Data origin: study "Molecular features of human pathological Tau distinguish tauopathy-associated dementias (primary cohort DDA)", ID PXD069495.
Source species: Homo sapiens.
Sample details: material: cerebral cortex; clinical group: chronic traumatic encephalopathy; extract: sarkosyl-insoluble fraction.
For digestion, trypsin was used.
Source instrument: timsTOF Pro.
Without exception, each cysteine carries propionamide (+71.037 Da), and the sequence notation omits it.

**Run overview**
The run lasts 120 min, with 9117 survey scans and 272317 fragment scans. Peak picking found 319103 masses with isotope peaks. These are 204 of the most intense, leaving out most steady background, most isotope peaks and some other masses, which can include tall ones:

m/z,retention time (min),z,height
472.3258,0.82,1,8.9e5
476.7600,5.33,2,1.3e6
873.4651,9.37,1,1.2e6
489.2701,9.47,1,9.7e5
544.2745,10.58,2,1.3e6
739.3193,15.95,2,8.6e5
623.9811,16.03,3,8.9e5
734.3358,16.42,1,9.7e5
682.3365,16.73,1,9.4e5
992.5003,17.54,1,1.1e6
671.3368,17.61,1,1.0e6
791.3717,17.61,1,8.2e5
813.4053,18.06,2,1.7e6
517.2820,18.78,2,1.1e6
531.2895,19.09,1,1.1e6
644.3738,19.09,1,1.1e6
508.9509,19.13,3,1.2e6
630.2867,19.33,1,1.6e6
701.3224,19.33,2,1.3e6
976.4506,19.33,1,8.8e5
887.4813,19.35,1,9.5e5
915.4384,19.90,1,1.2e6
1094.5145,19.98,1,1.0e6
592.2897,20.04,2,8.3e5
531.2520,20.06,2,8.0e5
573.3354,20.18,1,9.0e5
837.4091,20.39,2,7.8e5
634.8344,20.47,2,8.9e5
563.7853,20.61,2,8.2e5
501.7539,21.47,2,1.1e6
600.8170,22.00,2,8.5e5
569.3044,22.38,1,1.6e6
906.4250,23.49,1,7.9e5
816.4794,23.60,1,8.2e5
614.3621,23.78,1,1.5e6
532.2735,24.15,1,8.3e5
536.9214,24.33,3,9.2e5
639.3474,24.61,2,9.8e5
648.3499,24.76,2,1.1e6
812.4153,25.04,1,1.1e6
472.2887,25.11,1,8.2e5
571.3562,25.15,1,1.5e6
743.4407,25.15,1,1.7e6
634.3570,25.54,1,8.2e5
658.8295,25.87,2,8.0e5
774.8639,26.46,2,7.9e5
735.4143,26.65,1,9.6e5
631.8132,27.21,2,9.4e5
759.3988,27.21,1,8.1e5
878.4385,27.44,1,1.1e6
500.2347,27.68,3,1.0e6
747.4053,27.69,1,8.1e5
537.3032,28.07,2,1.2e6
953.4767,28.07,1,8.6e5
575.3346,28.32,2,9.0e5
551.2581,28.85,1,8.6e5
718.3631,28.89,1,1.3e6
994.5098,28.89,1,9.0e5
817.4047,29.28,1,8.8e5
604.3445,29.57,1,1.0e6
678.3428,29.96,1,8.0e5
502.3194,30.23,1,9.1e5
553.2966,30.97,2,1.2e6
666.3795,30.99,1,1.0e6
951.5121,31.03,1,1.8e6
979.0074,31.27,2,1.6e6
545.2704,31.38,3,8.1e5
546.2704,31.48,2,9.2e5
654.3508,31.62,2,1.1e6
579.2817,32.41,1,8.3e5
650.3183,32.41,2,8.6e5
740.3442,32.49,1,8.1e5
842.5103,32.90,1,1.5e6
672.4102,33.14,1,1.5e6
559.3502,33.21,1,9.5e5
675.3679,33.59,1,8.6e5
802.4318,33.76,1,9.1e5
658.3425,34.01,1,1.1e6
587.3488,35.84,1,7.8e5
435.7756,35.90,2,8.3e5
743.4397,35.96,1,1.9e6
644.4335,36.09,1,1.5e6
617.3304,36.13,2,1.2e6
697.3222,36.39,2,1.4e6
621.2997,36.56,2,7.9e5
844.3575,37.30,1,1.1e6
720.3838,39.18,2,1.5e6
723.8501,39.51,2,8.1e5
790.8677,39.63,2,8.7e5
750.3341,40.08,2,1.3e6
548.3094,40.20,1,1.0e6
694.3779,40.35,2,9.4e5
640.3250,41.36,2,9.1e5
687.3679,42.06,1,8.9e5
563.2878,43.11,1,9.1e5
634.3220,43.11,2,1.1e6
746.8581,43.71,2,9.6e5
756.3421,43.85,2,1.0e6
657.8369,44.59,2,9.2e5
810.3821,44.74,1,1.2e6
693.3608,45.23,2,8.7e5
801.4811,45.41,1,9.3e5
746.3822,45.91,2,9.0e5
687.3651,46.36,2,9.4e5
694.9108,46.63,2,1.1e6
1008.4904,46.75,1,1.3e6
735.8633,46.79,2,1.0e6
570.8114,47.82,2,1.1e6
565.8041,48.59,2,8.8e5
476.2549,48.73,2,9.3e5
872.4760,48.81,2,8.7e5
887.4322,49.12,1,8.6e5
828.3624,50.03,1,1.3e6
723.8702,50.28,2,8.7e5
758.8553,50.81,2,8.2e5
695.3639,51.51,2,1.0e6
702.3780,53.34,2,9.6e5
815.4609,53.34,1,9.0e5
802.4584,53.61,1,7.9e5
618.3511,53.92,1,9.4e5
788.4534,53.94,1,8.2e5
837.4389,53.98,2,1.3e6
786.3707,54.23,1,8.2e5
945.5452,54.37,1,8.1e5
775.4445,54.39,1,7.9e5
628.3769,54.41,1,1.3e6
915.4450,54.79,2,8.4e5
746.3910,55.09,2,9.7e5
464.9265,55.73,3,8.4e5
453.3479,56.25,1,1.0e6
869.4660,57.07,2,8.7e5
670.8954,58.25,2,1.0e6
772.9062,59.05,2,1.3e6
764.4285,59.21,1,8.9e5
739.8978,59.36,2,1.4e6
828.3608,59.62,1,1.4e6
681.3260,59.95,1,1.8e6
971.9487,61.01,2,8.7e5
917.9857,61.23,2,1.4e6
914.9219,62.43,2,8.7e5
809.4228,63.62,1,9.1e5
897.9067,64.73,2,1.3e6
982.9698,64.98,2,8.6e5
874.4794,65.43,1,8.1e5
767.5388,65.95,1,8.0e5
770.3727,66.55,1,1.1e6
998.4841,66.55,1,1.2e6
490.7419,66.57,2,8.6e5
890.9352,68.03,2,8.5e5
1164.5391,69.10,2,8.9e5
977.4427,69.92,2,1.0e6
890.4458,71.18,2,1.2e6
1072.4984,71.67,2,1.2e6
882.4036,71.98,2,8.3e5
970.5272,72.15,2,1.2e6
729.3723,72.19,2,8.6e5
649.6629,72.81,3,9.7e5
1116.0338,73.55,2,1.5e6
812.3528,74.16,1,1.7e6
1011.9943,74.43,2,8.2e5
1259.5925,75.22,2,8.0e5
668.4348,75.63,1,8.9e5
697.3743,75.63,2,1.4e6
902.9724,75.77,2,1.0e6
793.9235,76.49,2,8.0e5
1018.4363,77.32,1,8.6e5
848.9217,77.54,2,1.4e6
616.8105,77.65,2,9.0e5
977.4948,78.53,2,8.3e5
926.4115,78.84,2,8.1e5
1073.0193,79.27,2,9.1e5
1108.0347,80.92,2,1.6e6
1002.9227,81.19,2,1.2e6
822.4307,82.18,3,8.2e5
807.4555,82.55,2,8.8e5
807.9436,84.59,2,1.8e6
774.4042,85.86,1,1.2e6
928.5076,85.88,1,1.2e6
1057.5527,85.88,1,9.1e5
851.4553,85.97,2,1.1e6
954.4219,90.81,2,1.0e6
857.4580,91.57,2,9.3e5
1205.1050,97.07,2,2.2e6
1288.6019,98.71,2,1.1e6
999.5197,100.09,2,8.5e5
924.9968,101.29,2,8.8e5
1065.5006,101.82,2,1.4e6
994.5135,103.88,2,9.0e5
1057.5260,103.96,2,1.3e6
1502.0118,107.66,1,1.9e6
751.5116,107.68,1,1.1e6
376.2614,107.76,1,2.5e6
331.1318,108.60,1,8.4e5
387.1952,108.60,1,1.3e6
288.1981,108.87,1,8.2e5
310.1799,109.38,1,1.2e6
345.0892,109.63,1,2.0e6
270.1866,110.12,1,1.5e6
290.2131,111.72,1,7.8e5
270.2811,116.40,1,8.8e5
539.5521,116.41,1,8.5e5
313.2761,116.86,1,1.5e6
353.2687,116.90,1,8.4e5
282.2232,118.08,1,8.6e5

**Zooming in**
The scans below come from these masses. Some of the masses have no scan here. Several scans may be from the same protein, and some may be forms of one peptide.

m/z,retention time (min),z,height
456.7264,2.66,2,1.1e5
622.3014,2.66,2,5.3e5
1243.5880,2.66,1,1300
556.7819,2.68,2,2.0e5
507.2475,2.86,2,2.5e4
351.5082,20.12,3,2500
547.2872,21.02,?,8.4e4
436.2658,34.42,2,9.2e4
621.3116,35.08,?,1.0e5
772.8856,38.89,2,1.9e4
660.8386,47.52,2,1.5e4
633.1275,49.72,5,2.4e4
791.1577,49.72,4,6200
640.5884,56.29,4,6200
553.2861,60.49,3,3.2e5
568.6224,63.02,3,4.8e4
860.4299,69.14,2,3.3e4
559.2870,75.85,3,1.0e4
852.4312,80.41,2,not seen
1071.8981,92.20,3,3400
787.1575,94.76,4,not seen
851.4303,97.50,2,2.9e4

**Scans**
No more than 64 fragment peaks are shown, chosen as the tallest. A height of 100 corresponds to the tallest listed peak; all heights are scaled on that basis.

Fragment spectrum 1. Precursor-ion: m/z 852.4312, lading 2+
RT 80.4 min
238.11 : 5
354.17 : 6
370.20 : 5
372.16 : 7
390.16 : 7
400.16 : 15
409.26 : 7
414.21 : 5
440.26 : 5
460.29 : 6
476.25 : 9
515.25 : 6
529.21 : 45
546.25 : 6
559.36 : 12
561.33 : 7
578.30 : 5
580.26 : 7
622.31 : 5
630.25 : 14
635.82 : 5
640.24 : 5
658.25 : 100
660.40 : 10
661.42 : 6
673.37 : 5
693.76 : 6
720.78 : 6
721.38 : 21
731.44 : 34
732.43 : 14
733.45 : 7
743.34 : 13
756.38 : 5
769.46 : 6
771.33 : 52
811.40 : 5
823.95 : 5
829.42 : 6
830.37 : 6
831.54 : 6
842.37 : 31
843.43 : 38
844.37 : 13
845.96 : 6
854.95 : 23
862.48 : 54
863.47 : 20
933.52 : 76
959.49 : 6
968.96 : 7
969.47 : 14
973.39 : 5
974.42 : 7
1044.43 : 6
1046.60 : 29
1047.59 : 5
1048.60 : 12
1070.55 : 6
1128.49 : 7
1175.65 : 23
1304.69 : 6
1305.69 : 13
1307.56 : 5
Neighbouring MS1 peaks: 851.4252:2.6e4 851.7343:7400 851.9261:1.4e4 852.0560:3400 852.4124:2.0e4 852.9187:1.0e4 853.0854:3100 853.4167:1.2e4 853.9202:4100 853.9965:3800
Rank 1: (+27.99)-FSHEEIAMATVTALR - toss-up; FS(+27.99)HEEIAMATVTALR - long shot
Peak identities (first sequence):
- 658.25: b5
- 933.52: y9
- 862.48: y8
- 771.33: b6
- 529.21: b4
- 843.43: p-18(2+)
- 731.44: y7
- 842.37: b7
- 1046.60: y10
- 1175.65: y11
- 721.38: y13(2+)
- 400.16: b3
- 630.25: a5
- 559.36: y5
- 660.40: y6
- 372.16: a3
- 1304.69: y12
- 1044.43: b9
- 460.29: y4
- 640.24: b5-18
- 756.38: y14-17(2+)

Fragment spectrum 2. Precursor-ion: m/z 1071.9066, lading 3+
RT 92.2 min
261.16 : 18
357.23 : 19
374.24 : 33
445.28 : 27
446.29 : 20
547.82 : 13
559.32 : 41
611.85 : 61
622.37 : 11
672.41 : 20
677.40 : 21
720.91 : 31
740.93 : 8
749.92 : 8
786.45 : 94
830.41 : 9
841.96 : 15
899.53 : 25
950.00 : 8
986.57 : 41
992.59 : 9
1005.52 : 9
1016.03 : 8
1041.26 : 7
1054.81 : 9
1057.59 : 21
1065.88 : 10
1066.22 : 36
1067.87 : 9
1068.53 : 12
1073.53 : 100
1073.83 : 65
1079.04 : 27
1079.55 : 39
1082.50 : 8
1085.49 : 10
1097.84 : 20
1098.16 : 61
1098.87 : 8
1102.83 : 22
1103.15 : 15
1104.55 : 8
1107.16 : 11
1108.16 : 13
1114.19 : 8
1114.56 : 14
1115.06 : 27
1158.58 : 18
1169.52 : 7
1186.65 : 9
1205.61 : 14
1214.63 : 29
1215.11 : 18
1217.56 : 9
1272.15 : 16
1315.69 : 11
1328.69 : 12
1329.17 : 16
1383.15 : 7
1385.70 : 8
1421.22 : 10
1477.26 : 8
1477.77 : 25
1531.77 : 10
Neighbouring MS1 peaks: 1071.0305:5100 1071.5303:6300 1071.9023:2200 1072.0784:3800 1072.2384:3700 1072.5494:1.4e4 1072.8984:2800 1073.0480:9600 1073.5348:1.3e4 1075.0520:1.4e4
Rank 1: RTVPPAVTGITFLSGGQSEEEASINLNAINK - near certain
Peak identities:
- 786.45: y7
- 611.85: b12-18(2+)
- 559.32: y5
- 986.57: y9
- 1079.55: b21(2+)+i
- 1066.22: p-17(3+)
- 374.24: y3
- 720.91: b14(2+)
- 1214.63: b24(2+)
- 445.28: y4
- 1115.06: b22(2+)+i
- 1079.04: b21(2+)
- 899.53: y8
- 1477.77: b29(2+)+i
- 677.40: b13(2+)
- 1057.59: y10
- 672.41: y6
- 357.23: b3
- 261.16: y2
- 841.96: b17(2+)
- 1205.61: b24-18(2+)
- 1114.56: b22(2+)
- 1315.69: y12
- 622.37: b6
- 1531.77: y14
- 1065.88: p-18(3+)
- 1186.65: y11
- 992.59: b10
- 1005.52: b20-18(2+)
- 830.41: y15(2+)
- 1477.26: b29(2+)
- 740.93: b15-17(2+)
- 950.00: b19(2+)

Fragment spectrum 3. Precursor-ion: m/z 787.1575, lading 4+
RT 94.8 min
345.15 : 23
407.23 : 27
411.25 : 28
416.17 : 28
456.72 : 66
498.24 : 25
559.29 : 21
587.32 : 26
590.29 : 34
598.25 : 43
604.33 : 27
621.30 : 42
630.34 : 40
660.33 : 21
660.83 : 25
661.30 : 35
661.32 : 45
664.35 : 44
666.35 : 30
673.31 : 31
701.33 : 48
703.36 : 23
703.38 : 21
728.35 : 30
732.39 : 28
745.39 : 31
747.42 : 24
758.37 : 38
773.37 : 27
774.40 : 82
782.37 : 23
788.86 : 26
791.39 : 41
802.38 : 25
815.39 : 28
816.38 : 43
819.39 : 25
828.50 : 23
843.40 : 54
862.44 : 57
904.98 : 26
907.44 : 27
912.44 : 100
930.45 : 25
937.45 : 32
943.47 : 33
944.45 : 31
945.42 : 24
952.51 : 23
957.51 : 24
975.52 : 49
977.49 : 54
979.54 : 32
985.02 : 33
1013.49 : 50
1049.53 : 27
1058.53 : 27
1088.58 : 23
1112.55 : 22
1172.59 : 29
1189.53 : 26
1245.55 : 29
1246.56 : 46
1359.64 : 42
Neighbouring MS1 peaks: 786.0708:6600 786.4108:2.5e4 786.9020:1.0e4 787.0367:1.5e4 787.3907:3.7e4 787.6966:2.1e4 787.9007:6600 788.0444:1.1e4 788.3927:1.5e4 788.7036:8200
Rank 1: ALSDHHIYLEGTLLKPNMVTPGHACTQK - very likely
Peak identities:
- 912.44: y8
- 774.40: b7
- 456.72: y8(2+)
- 1013.49: y9
- 975.52: y18-17(2+)
- 621.30: y5
- 791.39: y21(3+)
- 758.37: y6
- 661.30: b6
- 590.29: b10(2+)
- 937.45: b8
- 745.39: b20(3+)
- 815.39: y7
- 1058.53: b19-17(2+)
- 904.98: y16(2+)
- 498.24: y9-18(2+)
- 1112.55: y10
- 660.33: b12-18(2+)

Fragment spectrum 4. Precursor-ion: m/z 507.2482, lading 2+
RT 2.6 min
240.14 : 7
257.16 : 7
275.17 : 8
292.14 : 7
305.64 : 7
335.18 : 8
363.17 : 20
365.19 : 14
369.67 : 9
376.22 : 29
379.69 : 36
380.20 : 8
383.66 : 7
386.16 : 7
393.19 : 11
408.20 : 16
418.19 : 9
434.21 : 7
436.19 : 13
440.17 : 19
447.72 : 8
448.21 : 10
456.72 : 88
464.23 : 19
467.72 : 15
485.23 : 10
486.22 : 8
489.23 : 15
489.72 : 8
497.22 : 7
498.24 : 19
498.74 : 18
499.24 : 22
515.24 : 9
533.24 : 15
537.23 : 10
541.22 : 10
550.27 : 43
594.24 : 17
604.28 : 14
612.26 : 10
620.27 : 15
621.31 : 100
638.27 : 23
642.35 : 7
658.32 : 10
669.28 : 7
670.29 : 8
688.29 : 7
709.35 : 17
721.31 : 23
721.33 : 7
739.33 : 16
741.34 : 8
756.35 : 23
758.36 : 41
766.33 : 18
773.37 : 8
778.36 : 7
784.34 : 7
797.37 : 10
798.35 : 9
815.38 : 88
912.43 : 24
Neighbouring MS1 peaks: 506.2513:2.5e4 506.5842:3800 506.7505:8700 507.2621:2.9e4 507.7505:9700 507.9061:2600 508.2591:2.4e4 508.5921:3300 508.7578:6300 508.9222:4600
Against scan 3, this peptide measures about 2132.12 Da lighter. The peaks in common include scan 3's y5, y6, y7, y8 and y8(2+).
Rank 1: TPGHACTQK - near certain
Peak identities:
- 621.31: y5
- 815.38: y7
- 456.72: y8(2+)
- 550.27: y4
- 758.36: y6
- 379.69: y6(2+)
- 376.22: y3
- 912.43: y8
- 721.31: b7-18
- 638.27: b6
- 499.24: p-17(2+)+i
- 498.24: p-18(2+)
- 464.23: b5
- 440.17: internal-GHAC
- 498.74: p-17(2+)
- 408.20: y7(2+)
- 739.33: b7
- 533.24: y4-17
- 620.27: b6-18
- 604.28: y5-17
- 365.19: a4
- 393.19: b4
- 537.23: internal-PGHAC
- 448.21: y8-17(2+)
- 797.37: y7-18
- 798.35: y7-17
- 275.17: y2
- 447.72: y8-18(2+)
- 741.34: y6-17
- 292.14: internal-PGH
- 257.16: y2-18

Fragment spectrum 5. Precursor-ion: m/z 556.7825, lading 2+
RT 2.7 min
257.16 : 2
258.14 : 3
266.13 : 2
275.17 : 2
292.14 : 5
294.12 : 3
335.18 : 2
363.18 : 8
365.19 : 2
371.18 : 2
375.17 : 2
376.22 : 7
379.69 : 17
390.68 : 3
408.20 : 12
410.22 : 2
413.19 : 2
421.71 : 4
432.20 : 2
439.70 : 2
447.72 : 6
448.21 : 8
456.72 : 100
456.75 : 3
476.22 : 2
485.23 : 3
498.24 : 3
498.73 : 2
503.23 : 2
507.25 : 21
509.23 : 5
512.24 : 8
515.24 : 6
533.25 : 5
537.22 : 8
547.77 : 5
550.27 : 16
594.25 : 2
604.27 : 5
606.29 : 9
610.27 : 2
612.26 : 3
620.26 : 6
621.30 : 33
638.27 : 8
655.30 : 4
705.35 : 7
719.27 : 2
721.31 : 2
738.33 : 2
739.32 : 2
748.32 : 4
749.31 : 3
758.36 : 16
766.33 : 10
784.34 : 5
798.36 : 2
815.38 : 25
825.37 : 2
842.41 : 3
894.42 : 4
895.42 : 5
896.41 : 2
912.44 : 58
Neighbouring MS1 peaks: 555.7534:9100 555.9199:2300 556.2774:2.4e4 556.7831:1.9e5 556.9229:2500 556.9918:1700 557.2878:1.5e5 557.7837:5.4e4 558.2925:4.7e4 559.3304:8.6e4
Compared with scan 4, this peptide measures about 99.07 Da heavier. Recurring here: that scan's y4, y5, y6, y6(2+), y7, y7(2+), y8 and y8(2+).
Rank 1: VTPGHACTQK - near certain
Peak identities:
- 456.72: y8(2+)
- 912.44: y8
- 621.30: y5
- 815.38: y7
- 507.25: y9(2+)
- 379.69: y6(2+)
- 550.27: y4
- 758.36: y6
- 408.20: y7(2+)
- 363.18: internal-PGHA
- 638.27: internal-PGHACT
- 448.21: y8-17(2+)
- 537.22: internal-PGHAC
- 376.22: y3
- 447.72: y8-18(2+)
- 547.77: p-18(2+)
- 292.14: internal-PGH
- 895.42: y8-17
- 604.27: y5-17
- 894.42: y8-18
- 258.14: y2-17
- 498.24: y9-18(2+)
- 798.36: y7-17
- 498.73: y9-17(2+)
- 257.16: y2-18
- 266.13: internal-GHA
- 371.18: y6-17(2+)
- 275.17: y2

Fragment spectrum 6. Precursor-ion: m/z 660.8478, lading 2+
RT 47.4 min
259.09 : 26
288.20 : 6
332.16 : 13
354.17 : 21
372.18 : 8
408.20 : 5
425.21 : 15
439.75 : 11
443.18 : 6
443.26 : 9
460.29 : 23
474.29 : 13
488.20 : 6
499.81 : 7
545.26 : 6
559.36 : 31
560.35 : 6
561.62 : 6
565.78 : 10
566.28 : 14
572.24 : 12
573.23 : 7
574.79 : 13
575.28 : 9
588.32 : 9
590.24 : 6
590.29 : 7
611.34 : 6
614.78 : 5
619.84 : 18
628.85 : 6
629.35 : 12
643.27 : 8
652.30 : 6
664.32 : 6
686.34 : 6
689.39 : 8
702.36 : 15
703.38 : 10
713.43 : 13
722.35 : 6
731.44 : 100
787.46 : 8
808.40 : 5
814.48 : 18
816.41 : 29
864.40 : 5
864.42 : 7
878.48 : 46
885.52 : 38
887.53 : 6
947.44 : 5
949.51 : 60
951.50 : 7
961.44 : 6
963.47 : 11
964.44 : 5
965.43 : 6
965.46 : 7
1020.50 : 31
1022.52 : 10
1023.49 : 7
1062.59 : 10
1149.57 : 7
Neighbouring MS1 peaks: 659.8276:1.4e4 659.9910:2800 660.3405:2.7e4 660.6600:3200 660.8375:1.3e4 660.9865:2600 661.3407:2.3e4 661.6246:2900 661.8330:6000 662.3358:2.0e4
Rank 1: EEIAM(+15.99)ATVTALR - near certain
Peak identities:
- 731.44: y7
- 949.51: y9
- 878.48: y8
- 885.52: y9-64
- 559.36: y5
- 259.09: b2
- 460.29: y4
- 354.17: b3-18
- 814.48: y8-64
- 425.21: b4-18
- 713.43: y7-18
- 332.16: internal-IAM(+15.99)
- 572.24: b5-18
- 439.75: y8(2+)
- 1062.59: y10
- 443.26: y4-17
- 372.18: b3
- 643.27: b6-18
- 288.20: y2
- 628.85: p-64(2+)
- 590.24: b5

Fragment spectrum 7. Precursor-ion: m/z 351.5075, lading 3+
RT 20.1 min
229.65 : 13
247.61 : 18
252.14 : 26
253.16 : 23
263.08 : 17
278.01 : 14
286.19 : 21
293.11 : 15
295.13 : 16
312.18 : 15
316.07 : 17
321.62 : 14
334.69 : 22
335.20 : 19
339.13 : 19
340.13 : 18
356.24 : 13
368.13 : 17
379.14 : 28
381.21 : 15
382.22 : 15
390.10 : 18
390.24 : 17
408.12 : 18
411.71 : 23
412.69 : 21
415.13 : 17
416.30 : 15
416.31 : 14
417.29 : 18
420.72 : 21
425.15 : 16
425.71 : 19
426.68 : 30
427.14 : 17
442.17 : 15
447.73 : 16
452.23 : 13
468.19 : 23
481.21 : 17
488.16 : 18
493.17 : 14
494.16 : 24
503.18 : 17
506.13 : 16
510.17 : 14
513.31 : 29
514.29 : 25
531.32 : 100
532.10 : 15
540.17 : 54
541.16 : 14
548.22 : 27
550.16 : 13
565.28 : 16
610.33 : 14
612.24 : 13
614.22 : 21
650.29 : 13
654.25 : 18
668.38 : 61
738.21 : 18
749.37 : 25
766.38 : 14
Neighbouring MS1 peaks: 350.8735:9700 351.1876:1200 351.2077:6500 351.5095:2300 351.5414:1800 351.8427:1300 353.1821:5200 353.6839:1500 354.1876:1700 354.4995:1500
Rank 1: PDGDHDLKR - very likely
Peak identities:
- 531.32: y4
- 668.38: y5
- 513.31: y4-18
- 514.29: y4-17
- 411.71: y7-18(2+)
- 334.69: y5(2+)
- 286.19: y2-17
- 420.72: y7(2+)
- 481.21: internal-DHDL
- 416.30: y3
- 766.38: y6-17

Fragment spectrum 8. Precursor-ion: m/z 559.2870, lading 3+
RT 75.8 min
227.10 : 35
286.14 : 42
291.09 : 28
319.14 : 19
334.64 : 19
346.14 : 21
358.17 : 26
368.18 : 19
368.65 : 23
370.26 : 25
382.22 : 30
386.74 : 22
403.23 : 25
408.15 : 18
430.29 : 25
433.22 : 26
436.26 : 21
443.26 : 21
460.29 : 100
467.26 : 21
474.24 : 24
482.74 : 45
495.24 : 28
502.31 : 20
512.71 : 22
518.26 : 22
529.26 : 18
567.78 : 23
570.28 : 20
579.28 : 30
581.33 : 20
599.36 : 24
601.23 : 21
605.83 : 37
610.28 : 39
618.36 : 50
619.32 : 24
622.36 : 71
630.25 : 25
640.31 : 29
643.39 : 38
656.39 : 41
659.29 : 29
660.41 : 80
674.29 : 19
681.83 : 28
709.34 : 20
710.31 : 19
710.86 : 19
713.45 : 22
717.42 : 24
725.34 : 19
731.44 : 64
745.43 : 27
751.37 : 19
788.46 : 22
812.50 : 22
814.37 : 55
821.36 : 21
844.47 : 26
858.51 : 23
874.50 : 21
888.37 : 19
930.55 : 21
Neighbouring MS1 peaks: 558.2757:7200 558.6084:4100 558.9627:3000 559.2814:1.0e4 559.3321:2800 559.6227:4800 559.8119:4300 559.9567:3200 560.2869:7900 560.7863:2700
Rank 1: FSHEEIAMATVTALR - near certain
Peak identities:
- 460.29: y4
- 660.41: y6
- 731.44: y7
- 814.37: b7
- 844.47: y8-18
- 630.25: b5
- 443.26: y4-17
- 467.26: y9(2+)
- 751.37: b14(2+)

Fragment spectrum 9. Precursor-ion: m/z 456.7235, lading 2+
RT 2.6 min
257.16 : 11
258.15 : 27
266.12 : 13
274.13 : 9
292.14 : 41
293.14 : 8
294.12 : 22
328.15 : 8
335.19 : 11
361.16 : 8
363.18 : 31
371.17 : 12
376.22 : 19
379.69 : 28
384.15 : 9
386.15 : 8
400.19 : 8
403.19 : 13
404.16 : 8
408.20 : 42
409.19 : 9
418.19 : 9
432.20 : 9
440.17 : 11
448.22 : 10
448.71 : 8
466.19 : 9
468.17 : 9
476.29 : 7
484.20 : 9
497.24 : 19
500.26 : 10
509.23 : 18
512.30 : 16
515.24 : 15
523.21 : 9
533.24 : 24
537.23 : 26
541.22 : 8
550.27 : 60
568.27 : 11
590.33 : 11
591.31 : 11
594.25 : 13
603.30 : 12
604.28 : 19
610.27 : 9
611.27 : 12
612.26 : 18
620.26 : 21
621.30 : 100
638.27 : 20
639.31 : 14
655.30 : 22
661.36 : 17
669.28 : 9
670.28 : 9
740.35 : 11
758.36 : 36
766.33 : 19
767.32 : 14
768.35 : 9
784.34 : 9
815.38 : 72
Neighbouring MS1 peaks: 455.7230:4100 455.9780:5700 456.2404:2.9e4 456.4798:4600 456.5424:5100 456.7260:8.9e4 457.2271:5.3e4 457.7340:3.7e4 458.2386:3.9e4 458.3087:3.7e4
Against scan 4, the neutral mass is about 101.05 Da lighter. The peaks in common include scan 4's y3, y4, y5, y6, y6(2+), y7 and y7(2+). Moved by the same mass: scan 4's b4 to 292.14 (b3 here), b5 to 363.18 (b4 here), b6 to 537.23 (b5 here), b7 to 638.27 (b6 here).
Rank 1: PGHACTQK - near certain
Peak identities:
- 621.30: y5
- 815.38: y7
- 550.27: y4
- 408.20: y7(2+)
- 292.14: b3
- 758.36: y6
- 363.18: b4
- 379.69: y6(2+)
- 258.15: y2-17
- 537.23: b5
- 533.24: y4-17
- 620.26: b6-18
- 638.27: b6
- 376.22: y3
- 766.33: b7
- 604.28: y5-17
- 509.23: a5
- 266.12: internal-GHA
- 603.30: y5-18
- 371.17: y6-17(2+)
- 335.19: a4
- 257.16: y2-18
- 740.35: y6-18
- 440.17: internal-GHAC
- 448.22: p-17(2+)
- 274.13: b3-18
- 484.20: internal-HACT
- 386.15: internal-CTQ-18
- 404.16: internal-CTQ

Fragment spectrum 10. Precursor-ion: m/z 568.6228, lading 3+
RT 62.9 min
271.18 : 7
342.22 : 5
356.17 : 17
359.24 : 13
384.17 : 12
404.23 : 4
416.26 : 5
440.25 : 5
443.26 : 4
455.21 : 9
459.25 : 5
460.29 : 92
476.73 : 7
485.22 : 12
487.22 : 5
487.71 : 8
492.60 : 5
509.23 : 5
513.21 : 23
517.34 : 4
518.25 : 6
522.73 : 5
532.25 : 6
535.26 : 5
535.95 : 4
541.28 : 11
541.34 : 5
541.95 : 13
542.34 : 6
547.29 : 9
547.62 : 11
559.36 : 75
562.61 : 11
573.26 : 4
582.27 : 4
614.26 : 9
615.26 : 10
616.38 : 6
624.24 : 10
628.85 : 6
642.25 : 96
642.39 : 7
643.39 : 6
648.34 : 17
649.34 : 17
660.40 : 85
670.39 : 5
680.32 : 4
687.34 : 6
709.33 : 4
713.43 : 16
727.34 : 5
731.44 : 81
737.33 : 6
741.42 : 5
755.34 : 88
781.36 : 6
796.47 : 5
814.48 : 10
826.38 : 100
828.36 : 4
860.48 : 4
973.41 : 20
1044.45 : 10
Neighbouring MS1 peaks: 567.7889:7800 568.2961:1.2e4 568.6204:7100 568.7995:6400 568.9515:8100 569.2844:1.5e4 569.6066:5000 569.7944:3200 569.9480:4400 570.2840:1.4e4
Rank 1: FS(+27.99)HEEIAMATVTALR - long shot; (+27.99)-FSHEEIAMATVTALR - long shot
Peak identities (first sequence):
- 460.29: y4
- 660.40: y6
- 731.44: y7
- 559.36: y5
- 973.41: b8
- 713.43: y7-18
- 359.24: y3
- 562.61: p-18(3+)
- 1044.45: b9
- 642.39: y6-18
- 271.18: y2-17
- 542.34: y5-17
- 522.73: b9(2+)
- 342.22: y3-17
- 541.34: y5-18
- 509.23: internal-HEEI
- 443.26: y4-17

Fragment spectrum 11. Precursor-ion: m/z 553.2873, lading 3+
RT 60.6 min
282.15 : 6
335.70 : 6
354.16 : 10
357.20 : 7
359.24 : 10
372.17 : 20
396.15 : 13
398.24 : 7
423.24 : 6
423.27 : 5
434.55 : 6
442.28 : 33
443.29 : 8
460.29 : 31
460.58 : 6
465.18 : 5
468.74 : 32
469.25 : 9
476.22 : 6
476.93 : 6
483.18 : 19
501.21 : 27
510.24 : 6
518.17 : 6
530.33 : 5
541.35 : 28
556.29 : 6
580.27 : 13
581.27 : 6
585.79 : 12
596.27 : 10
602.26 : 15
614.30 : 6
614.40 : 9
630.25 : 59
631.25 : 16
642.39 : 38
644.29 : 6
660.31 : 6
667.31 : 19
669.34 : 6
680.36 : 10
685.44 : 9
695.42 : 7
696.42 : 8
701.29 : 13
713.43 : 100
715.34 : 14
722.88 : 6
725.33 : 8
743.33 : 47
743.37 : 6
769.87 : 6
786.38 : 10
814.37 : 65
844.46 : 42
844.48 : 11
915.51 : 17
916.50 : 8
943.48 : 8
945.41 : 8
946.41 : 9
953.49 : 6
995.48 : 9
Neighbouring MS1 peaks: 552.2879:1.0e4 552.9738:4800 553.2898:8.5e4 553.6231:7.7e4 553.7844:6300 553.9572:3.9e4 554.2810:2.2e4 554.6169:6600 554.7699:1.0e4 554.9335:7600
Against scan 8, the neutral mass is about 18.00 Da lighter. The peaks in common include that scan's b5 and b7. Moved by the same mass: that scan's y4 to 442.28, y6 to 642.39, y7 to 713.43.
Rank 1: FSHEEIAMATVT(-18.01)ALR - likely; FSHEEIAMAT(-18.01)VTALR - long shot
Peak identities (first sequence):
- 713.43: y7
- 814.37: b7
- 630.25: b5
- 743.33: b6
- 844.46: y8
- 642.39: y6
- 442.28: y4
- 541.35: y5
- 501.21: b4
- 372.17: b3
- 483.18: internal-SHEE
- 915.51: y9
- 602.26: a5
- 715.34: a6
- 396.15: internal-HEE
- 354.16: b3-18
- 786.38: a7
- 359.24: y3
- 725.33: b6-18
- 945.41: b8
- 695.42: y7-18

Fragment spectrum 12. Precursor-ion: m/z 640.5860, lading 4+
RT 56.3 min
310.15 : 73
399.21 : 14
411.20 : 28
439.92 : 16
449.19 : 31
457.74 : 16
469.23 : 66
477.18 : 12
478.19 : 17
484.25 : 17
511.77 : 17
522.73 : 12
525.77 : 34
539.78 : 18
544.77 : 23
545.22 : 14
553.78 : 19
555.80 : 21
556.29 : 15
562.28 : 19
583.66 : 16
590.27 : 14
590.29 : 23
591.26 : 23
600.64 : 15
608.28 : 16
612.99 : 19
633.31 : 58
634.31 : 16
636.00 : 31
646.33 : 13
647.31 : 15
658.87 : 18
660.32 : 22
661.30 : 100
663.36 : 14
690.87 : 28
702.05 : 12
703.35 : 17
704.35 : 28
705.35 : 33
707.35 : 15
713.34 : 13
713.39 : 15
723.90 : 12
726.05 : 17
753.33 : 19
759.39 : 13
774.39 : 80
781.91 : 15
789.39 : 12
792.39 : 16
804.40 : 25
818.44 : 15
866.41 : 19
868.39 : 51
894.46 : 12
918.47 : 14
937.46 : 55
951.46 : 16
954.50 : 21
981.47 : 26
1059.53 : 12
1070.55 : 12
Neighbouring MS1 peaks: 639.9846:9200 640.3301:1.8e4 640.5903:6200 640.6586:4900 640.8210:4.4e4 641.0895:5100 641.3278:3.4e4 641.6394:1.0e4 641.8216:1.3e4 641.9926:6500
Relative to scan 3, the neutral mass is about 586.29 Da lighter. Shared peaks include that scan's b6, b7, b8 and b10(2+).
Rank 1: ALSDHHIYLEGTLLKPNM(+15.99)VTPGH - very likely
Peak identities:
- 661.30: b6
- 774.39: b7
- 310.15: y3
- 469.23: b8(2+)
- 633.31: a6
- 937.46: b8
- 868.39: y8
- 525.77: b9(2+)
- 690.87: y13(2+)
- 411.20: y4
- 804.40: y8-64
- 590.29: b10(2+)
- 660.32: b12-18(2+)
- 753.33: y7-18
- 658.87: y13-64(2+)
- 484.25: b13(3+)
- 792.39: y21(3+)
- 477.18: internal-SDHH

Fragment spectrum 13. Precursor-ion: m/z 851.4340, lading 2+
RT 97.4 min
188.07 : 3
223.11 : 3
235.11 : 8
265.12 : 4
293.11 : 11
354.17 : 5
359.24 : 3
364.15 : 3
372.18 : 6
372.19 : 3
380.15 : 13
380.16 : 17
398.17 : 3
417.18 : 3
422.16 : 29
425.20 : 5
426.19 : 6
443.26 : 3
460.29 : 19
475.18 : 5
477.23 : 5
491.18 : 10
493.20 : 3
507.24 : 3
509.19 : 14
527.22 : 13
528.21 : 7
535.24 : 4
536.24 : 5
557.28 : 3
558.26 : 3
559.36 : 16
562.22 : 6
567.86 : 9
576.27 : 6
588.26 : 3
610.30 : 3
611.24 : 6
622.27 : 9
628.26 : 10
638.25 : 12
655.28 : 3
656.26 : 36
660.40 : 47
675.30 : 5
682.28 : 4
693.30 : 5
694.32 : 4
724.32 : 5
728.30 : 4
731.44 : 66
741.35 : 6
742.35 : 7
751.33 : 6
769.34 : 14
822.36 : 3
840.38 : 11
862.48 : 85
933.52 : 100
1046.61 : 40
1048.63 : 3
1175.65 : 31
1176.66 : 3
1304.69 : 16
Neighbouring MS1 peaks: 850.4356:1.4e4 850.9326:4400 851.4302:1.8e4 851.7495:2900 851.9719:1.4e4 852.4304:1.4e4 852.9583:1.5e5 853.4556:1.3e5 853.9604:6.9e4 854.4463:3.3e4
Against scan 8, this peptide measures about 26.01 Da heavier. The peaks in common include scan 8's y4, y6 and y7. Moved by the same mass: scan 8's b5 to 656.26, b7 to 840.38.
Rank 1: (+26.02)-FSHEEIAMATVTALR - likely
Peak identities:
- 933.52: y9
- 862.48: y8
- 731.44: y7
- 660.40: y6
- 1046.61: y10
- 656.26: b5
- 1175.65: y11
- 460.29: y4
- 380.16: b3-18
- 559.36: y5
- 1304.69: y12
- 769.34: b6
- 527.22: b4
- 638.25: b5-18
- 840.38: b7
- 751.33: b6-18
- 372.18: internal-EEI
- 354.17: internal-EEI-18
- 359.24: y3
- 443.26: y4-17

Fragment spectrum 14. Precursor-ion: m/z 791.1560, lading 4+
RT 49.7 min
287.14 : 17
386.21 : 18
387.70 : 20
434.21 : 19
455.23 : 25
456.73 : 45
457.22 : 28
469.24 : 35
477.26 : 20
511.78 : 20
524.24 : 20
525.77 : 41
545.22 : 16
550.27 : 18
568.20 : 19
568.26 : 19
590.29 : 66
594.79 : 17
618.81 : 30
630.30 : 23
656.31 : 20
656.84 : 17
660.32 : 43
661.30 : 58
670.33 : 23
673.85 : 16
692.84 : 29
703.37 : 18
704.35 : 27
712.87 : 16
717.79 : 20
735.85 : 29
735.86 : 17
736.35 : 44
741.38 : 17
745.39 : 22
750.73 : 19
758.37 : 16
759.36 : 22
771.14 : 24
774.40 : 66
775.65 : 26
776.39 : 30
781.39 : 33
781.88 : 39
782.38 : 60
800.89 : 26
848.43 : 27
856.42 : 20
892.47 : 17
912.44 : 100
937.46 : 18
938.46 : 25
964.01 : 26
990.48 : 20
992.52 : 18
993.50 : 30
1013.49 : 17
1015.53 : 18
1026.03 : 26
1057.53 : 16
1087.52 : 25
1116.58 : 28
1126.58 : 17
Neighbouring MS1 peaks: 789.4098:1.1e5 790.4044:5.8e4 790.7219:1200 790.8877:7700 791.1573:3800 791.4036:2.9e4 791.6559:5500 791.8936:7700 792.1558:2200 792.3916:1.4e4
Relative to scan 3, the neutral mass is about 15.99 Da heavier. Recurring here: that scan's b6, b7, b8, b10(2+), y6, y8 and y9. Moved by the same mass, divided by the ion's charge: scan 3's b20(3+) to 750.73.
Rank 1: ALSDHHIYLEGTLLKPNM(+15.99)VTPGHACTQK - near certain
Peak identities:
- 912.44: y8
- 774.40: b7
- 590.29: b10(2+)
- 661.30: b6
- 736.35: y13(2+)+i
- 660.32: b12-18(2+)
- 525.77: b9(2+)
- 469.24: b8(2+)
- 618.81: b11(2+)
- 735.85: y13(2+)
- 1116.58: b20-18(2+)
- 630.30: y11(2+)
- 387.70: b7(2+)
- 856.42: y15(2+)
- 524.24: b5
- 656.31: internal-PNM(+15.99)VTP
- 750.73: b20(3+)
- 550.27: y4
- 937.46: b8
- 1013.49: y9
- 758.37: y6

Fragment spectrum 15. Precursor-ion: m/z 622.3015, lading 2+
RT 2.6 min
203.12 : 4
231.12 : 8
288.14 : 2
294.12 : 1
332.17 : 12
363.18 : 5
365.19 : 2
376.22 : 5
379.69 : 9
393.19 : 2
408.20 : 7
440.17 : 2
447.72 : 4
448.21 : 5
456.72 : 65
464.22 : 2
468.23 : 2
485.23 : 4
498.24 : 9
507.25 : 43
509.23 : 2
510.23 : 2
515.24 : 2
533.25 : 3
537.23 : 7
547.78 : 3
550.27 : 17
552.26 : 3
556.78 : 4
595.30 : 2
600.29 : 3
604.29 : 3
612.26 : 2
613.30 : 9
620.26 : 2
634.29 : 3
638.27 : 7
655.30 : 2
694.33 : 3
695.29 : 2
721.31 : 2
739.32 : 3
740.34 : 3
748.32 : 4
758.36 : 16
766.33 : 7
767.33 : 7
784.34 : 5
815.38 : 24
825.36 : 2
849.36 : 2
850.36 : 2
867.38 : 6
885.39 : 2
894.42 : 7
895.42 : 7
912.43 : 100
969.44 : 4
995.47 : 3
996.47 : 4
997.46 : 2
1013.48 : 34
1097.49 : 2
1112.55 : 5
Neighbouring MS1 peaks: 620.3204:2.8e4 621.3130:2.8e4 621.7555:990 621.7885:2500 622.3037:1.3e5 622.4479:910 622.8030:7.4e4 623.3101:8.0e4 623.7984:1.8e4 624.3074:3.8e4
Compared with scan 5, the neutral mass is about 131.04 Da heavier. The two peak together, so the shorter may have broken off the longer in the ion source. The peaks in common include that scan's y4, y6, y6(2+), y7, y7(2+), y8, y8(2+) and y9(2+).
Rank 1: MVTPGHACTQK - near certain
Peak identities:
- 912.43: y8
- 456.72: y8(2+)
- 507.25: y9(2+)
- 1013.48: y9
- 815.38: y7
- 550.27: y4
- 758.36: y6
- 332.17: b3
- 498.24: y9-18(2+)
- 379.69: y6(2+)
- 613.30: p-18(2+)
- 231.12: b2
- 638.27: internal-PGHACT
- 408.20: y7(2+)
- 537.23: internal-PGHAC
- 895.42: y8-17
- 894.42: y8-18
- 376.22: y3
- 363.18: internal-PGHA
- 1112.55: y10
- 448.21: y8-17(2+)
- 203.12: a2
- 556.78: y10(2+)
- 969.44: b9
- 996.47: y9-17
- 447.72: y8-18(2+)
- 995.47: y9-18
- 694.33: b7
- 740.34: y6-18
- 547.78: y10-18(2+)
- 533.25: y4-17
- 1097.49: b10
- 468.23: b5-18
- 850.36: b8-18
- 393.19: internal-TPGH
- 440.17: internal-GHAC

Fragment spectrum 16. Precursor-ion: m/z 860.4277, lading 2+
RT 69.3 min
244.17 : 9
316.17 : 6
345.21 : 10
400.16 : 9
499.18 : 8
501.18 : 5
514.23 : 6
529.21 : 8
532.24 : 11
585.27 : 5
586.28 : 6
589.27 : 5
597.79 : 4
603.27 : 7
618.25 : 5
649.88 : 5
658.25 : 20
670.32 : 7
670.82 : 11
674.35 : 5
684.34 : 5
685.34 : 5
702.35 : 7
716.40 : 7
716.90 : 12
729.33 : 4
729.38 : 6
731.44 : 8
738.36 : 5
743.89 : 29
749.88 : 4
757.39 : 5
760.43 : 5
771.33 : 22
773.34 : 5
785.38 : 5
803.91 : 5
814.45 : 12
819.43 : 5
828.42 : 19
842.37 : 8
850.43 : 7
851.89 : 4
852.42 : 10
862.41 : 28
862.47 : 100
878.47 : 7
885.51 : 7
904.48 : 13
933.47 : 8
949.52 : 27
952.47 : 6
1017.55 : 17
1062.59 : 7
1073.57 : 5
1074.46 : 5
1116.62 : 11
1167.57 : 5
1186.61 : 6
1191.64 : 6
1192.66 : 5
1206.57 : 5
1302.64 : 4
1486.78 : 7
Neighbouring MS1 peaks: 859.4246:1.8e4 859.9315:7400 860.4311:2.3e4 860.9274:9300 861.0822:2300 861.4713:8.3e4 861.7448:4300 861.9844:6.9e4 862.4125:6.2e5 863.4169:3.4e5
Rank 1: FS(+27.99)HEEIAM(+15.99)ATVTALR - toss-up; (+27.99)-FSHEEIAM(+15.99)ATVTALR - long shot
Peak identities (first sequence):
- 949.52: y9
- 771.33: b6
- 658.25: b5
- 828.42: p-64(2+)
- 400.16: b3
- 842.37: b7
- 529.21: b4
- 731.44: y7
- 1062.59: y10
- 878.47: y8
- 885.51: y9-64
- 729.38: y13(2+)
- 1191.64: y11
- 851.89: p-17(2+)

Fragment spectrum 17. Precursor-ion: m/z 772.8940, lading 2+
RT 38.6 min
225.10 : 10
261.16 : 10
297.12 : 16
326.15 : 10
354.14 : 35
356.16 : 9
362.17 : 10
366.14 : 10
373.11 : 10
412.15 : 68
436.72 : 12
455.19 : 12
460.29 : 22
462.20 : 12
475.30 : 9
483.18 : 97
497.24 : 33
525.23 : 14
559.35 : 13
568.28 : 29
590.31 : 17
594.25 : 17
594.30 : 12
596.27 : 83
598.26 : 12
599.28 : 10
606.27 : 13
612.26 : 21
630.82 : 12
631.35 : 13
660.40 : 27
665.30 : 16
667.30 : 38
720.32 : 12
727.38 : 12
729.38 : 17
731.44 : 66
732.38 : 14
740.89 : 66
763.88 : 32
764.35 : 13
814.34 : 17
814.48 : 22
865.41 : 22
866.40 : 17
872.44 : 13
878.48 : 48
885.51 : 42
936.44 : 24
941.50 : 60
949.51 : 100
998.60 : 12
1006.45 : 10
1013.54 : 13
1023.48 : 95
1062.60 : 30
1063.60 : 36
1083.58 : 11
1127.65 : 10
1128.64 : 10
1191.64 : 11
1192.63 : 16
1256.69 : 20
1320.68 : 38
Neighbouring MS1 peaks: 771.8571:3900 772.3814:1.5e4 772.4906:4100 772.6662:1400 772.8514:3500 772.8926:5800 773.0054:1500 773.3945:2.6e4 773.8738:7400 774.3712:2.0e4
Relative to scan 6, the neutral mass is about 224.09 Da heavier. Shared peaks include scan 6's y4, y5, y7, y8, y9 and y10. Shifted by that mass: scan 6's b2 to 483.18 (b4 here), b3 to 596.27 (b5 here), b5 to 814.34 (b7 here).
Rank 1: SHEEIAM(+15.99)ATVTALR - near certain
Peak identities:
- 949.51: y9
- 483.18: b4
- 596.27: b5
- 740.89: p-64(2+)
- 731.44: y7
- 878.48: y8
- 885.51: y9-64
- 667.30: b6
- 1320.68: y12
- 1063.60: y10+i
- 354.14: b3
- 763.88: p-18(2+)
- 1062.60: y10
- 568.28: a5
- 660.40: y6
- 460.29: y4
- 814.48: y8-64
- 1256.69: y12-64
- 814.34: b7
- 729.38: y13(2+)
- 1192.63: y11+i
- 559.35: y5
- 998.60: y10-64
- 455.19: a4
- 1191.64: y11
- 225.10: b2
- 1127.65: y11-64
- 1128.64: y11-64+i
- 326.15: a3

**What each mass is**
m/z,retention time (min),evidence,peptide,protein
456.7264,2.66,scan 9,PGHACTQK,ALDOA
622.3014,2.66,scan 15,MVTPGHACTQK,ALDOA
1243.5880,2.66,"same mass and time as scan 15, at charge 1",MVTPGHACTQK,ALDOA
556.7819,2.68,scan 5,VTPGHACTQK,ALDOA
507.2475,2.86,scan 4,TPGHACTQK,ALDOA
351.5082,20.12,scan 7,PDGDHDLKR,ALDOA (or a close relative)
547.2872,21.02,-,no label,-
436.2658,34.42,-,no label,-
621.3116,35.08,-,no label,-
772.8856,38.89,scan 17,SHEEIAM(+15.99)ATVTALR,ALDOA
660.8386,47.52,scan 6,EEIAM(+15.99)ATVTALR,ALDOA (or a close relative)
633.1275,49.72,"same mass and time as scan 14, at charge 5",ALSDHHIYLEGTLLKPNM(+15.99)VTPGHACTQK,ALDOA
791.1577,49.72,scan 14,ALSDHHIYLEGTLLKPNM(+15.99)VTPGHACTQK,ALDOA
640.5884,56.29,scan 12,ALSDHHIYLEGTLLKPNM(+15.99)VTPGH,ALDOA
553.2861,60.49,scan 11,FSHEEIAMATVT(-18.01)ALR (site uncertain),ALDOA
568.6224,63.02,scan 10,FS(+27.99)HEEIAMATVTALR (only a guess),"ALDOA, if the peptide is right"
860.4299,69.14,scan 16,FS(+27.99)HEEIAM(+15.99)ATVTALR (site uncertain),ALDOA
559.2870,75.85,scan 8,FSHEEIAMATVTALR,ALDOA
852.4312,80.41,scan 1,(+27.99)-FSHEEIAMATVTALR (site uncertain),ALDOA
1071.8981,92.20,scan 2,RTVPPAVTGITFLSGGQSEEEASINLNAINK,ALDOA
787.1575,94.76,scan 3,ALSDHHIYLEGTLLKPNMVTPGHACTQK,ALDOA
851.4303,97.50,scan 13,(+26.02)-FSHEEIAMATVTALR (uncertain),"ALDOA, if the peptide is right"

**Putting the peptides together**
- Scans 1, 2, 3, 4, 5, 6, 7, 8, 9, 11, 12, 14, 15, 16 and 17: 11 peptides of Fructose-bisphosphate aldolase A (ALDOA, P04075). These scans cover residues 193-201 and 216-289 of its 364 residues. 2 of the peptides could also come from a close relative. Scans 10 and 13 may belong here too.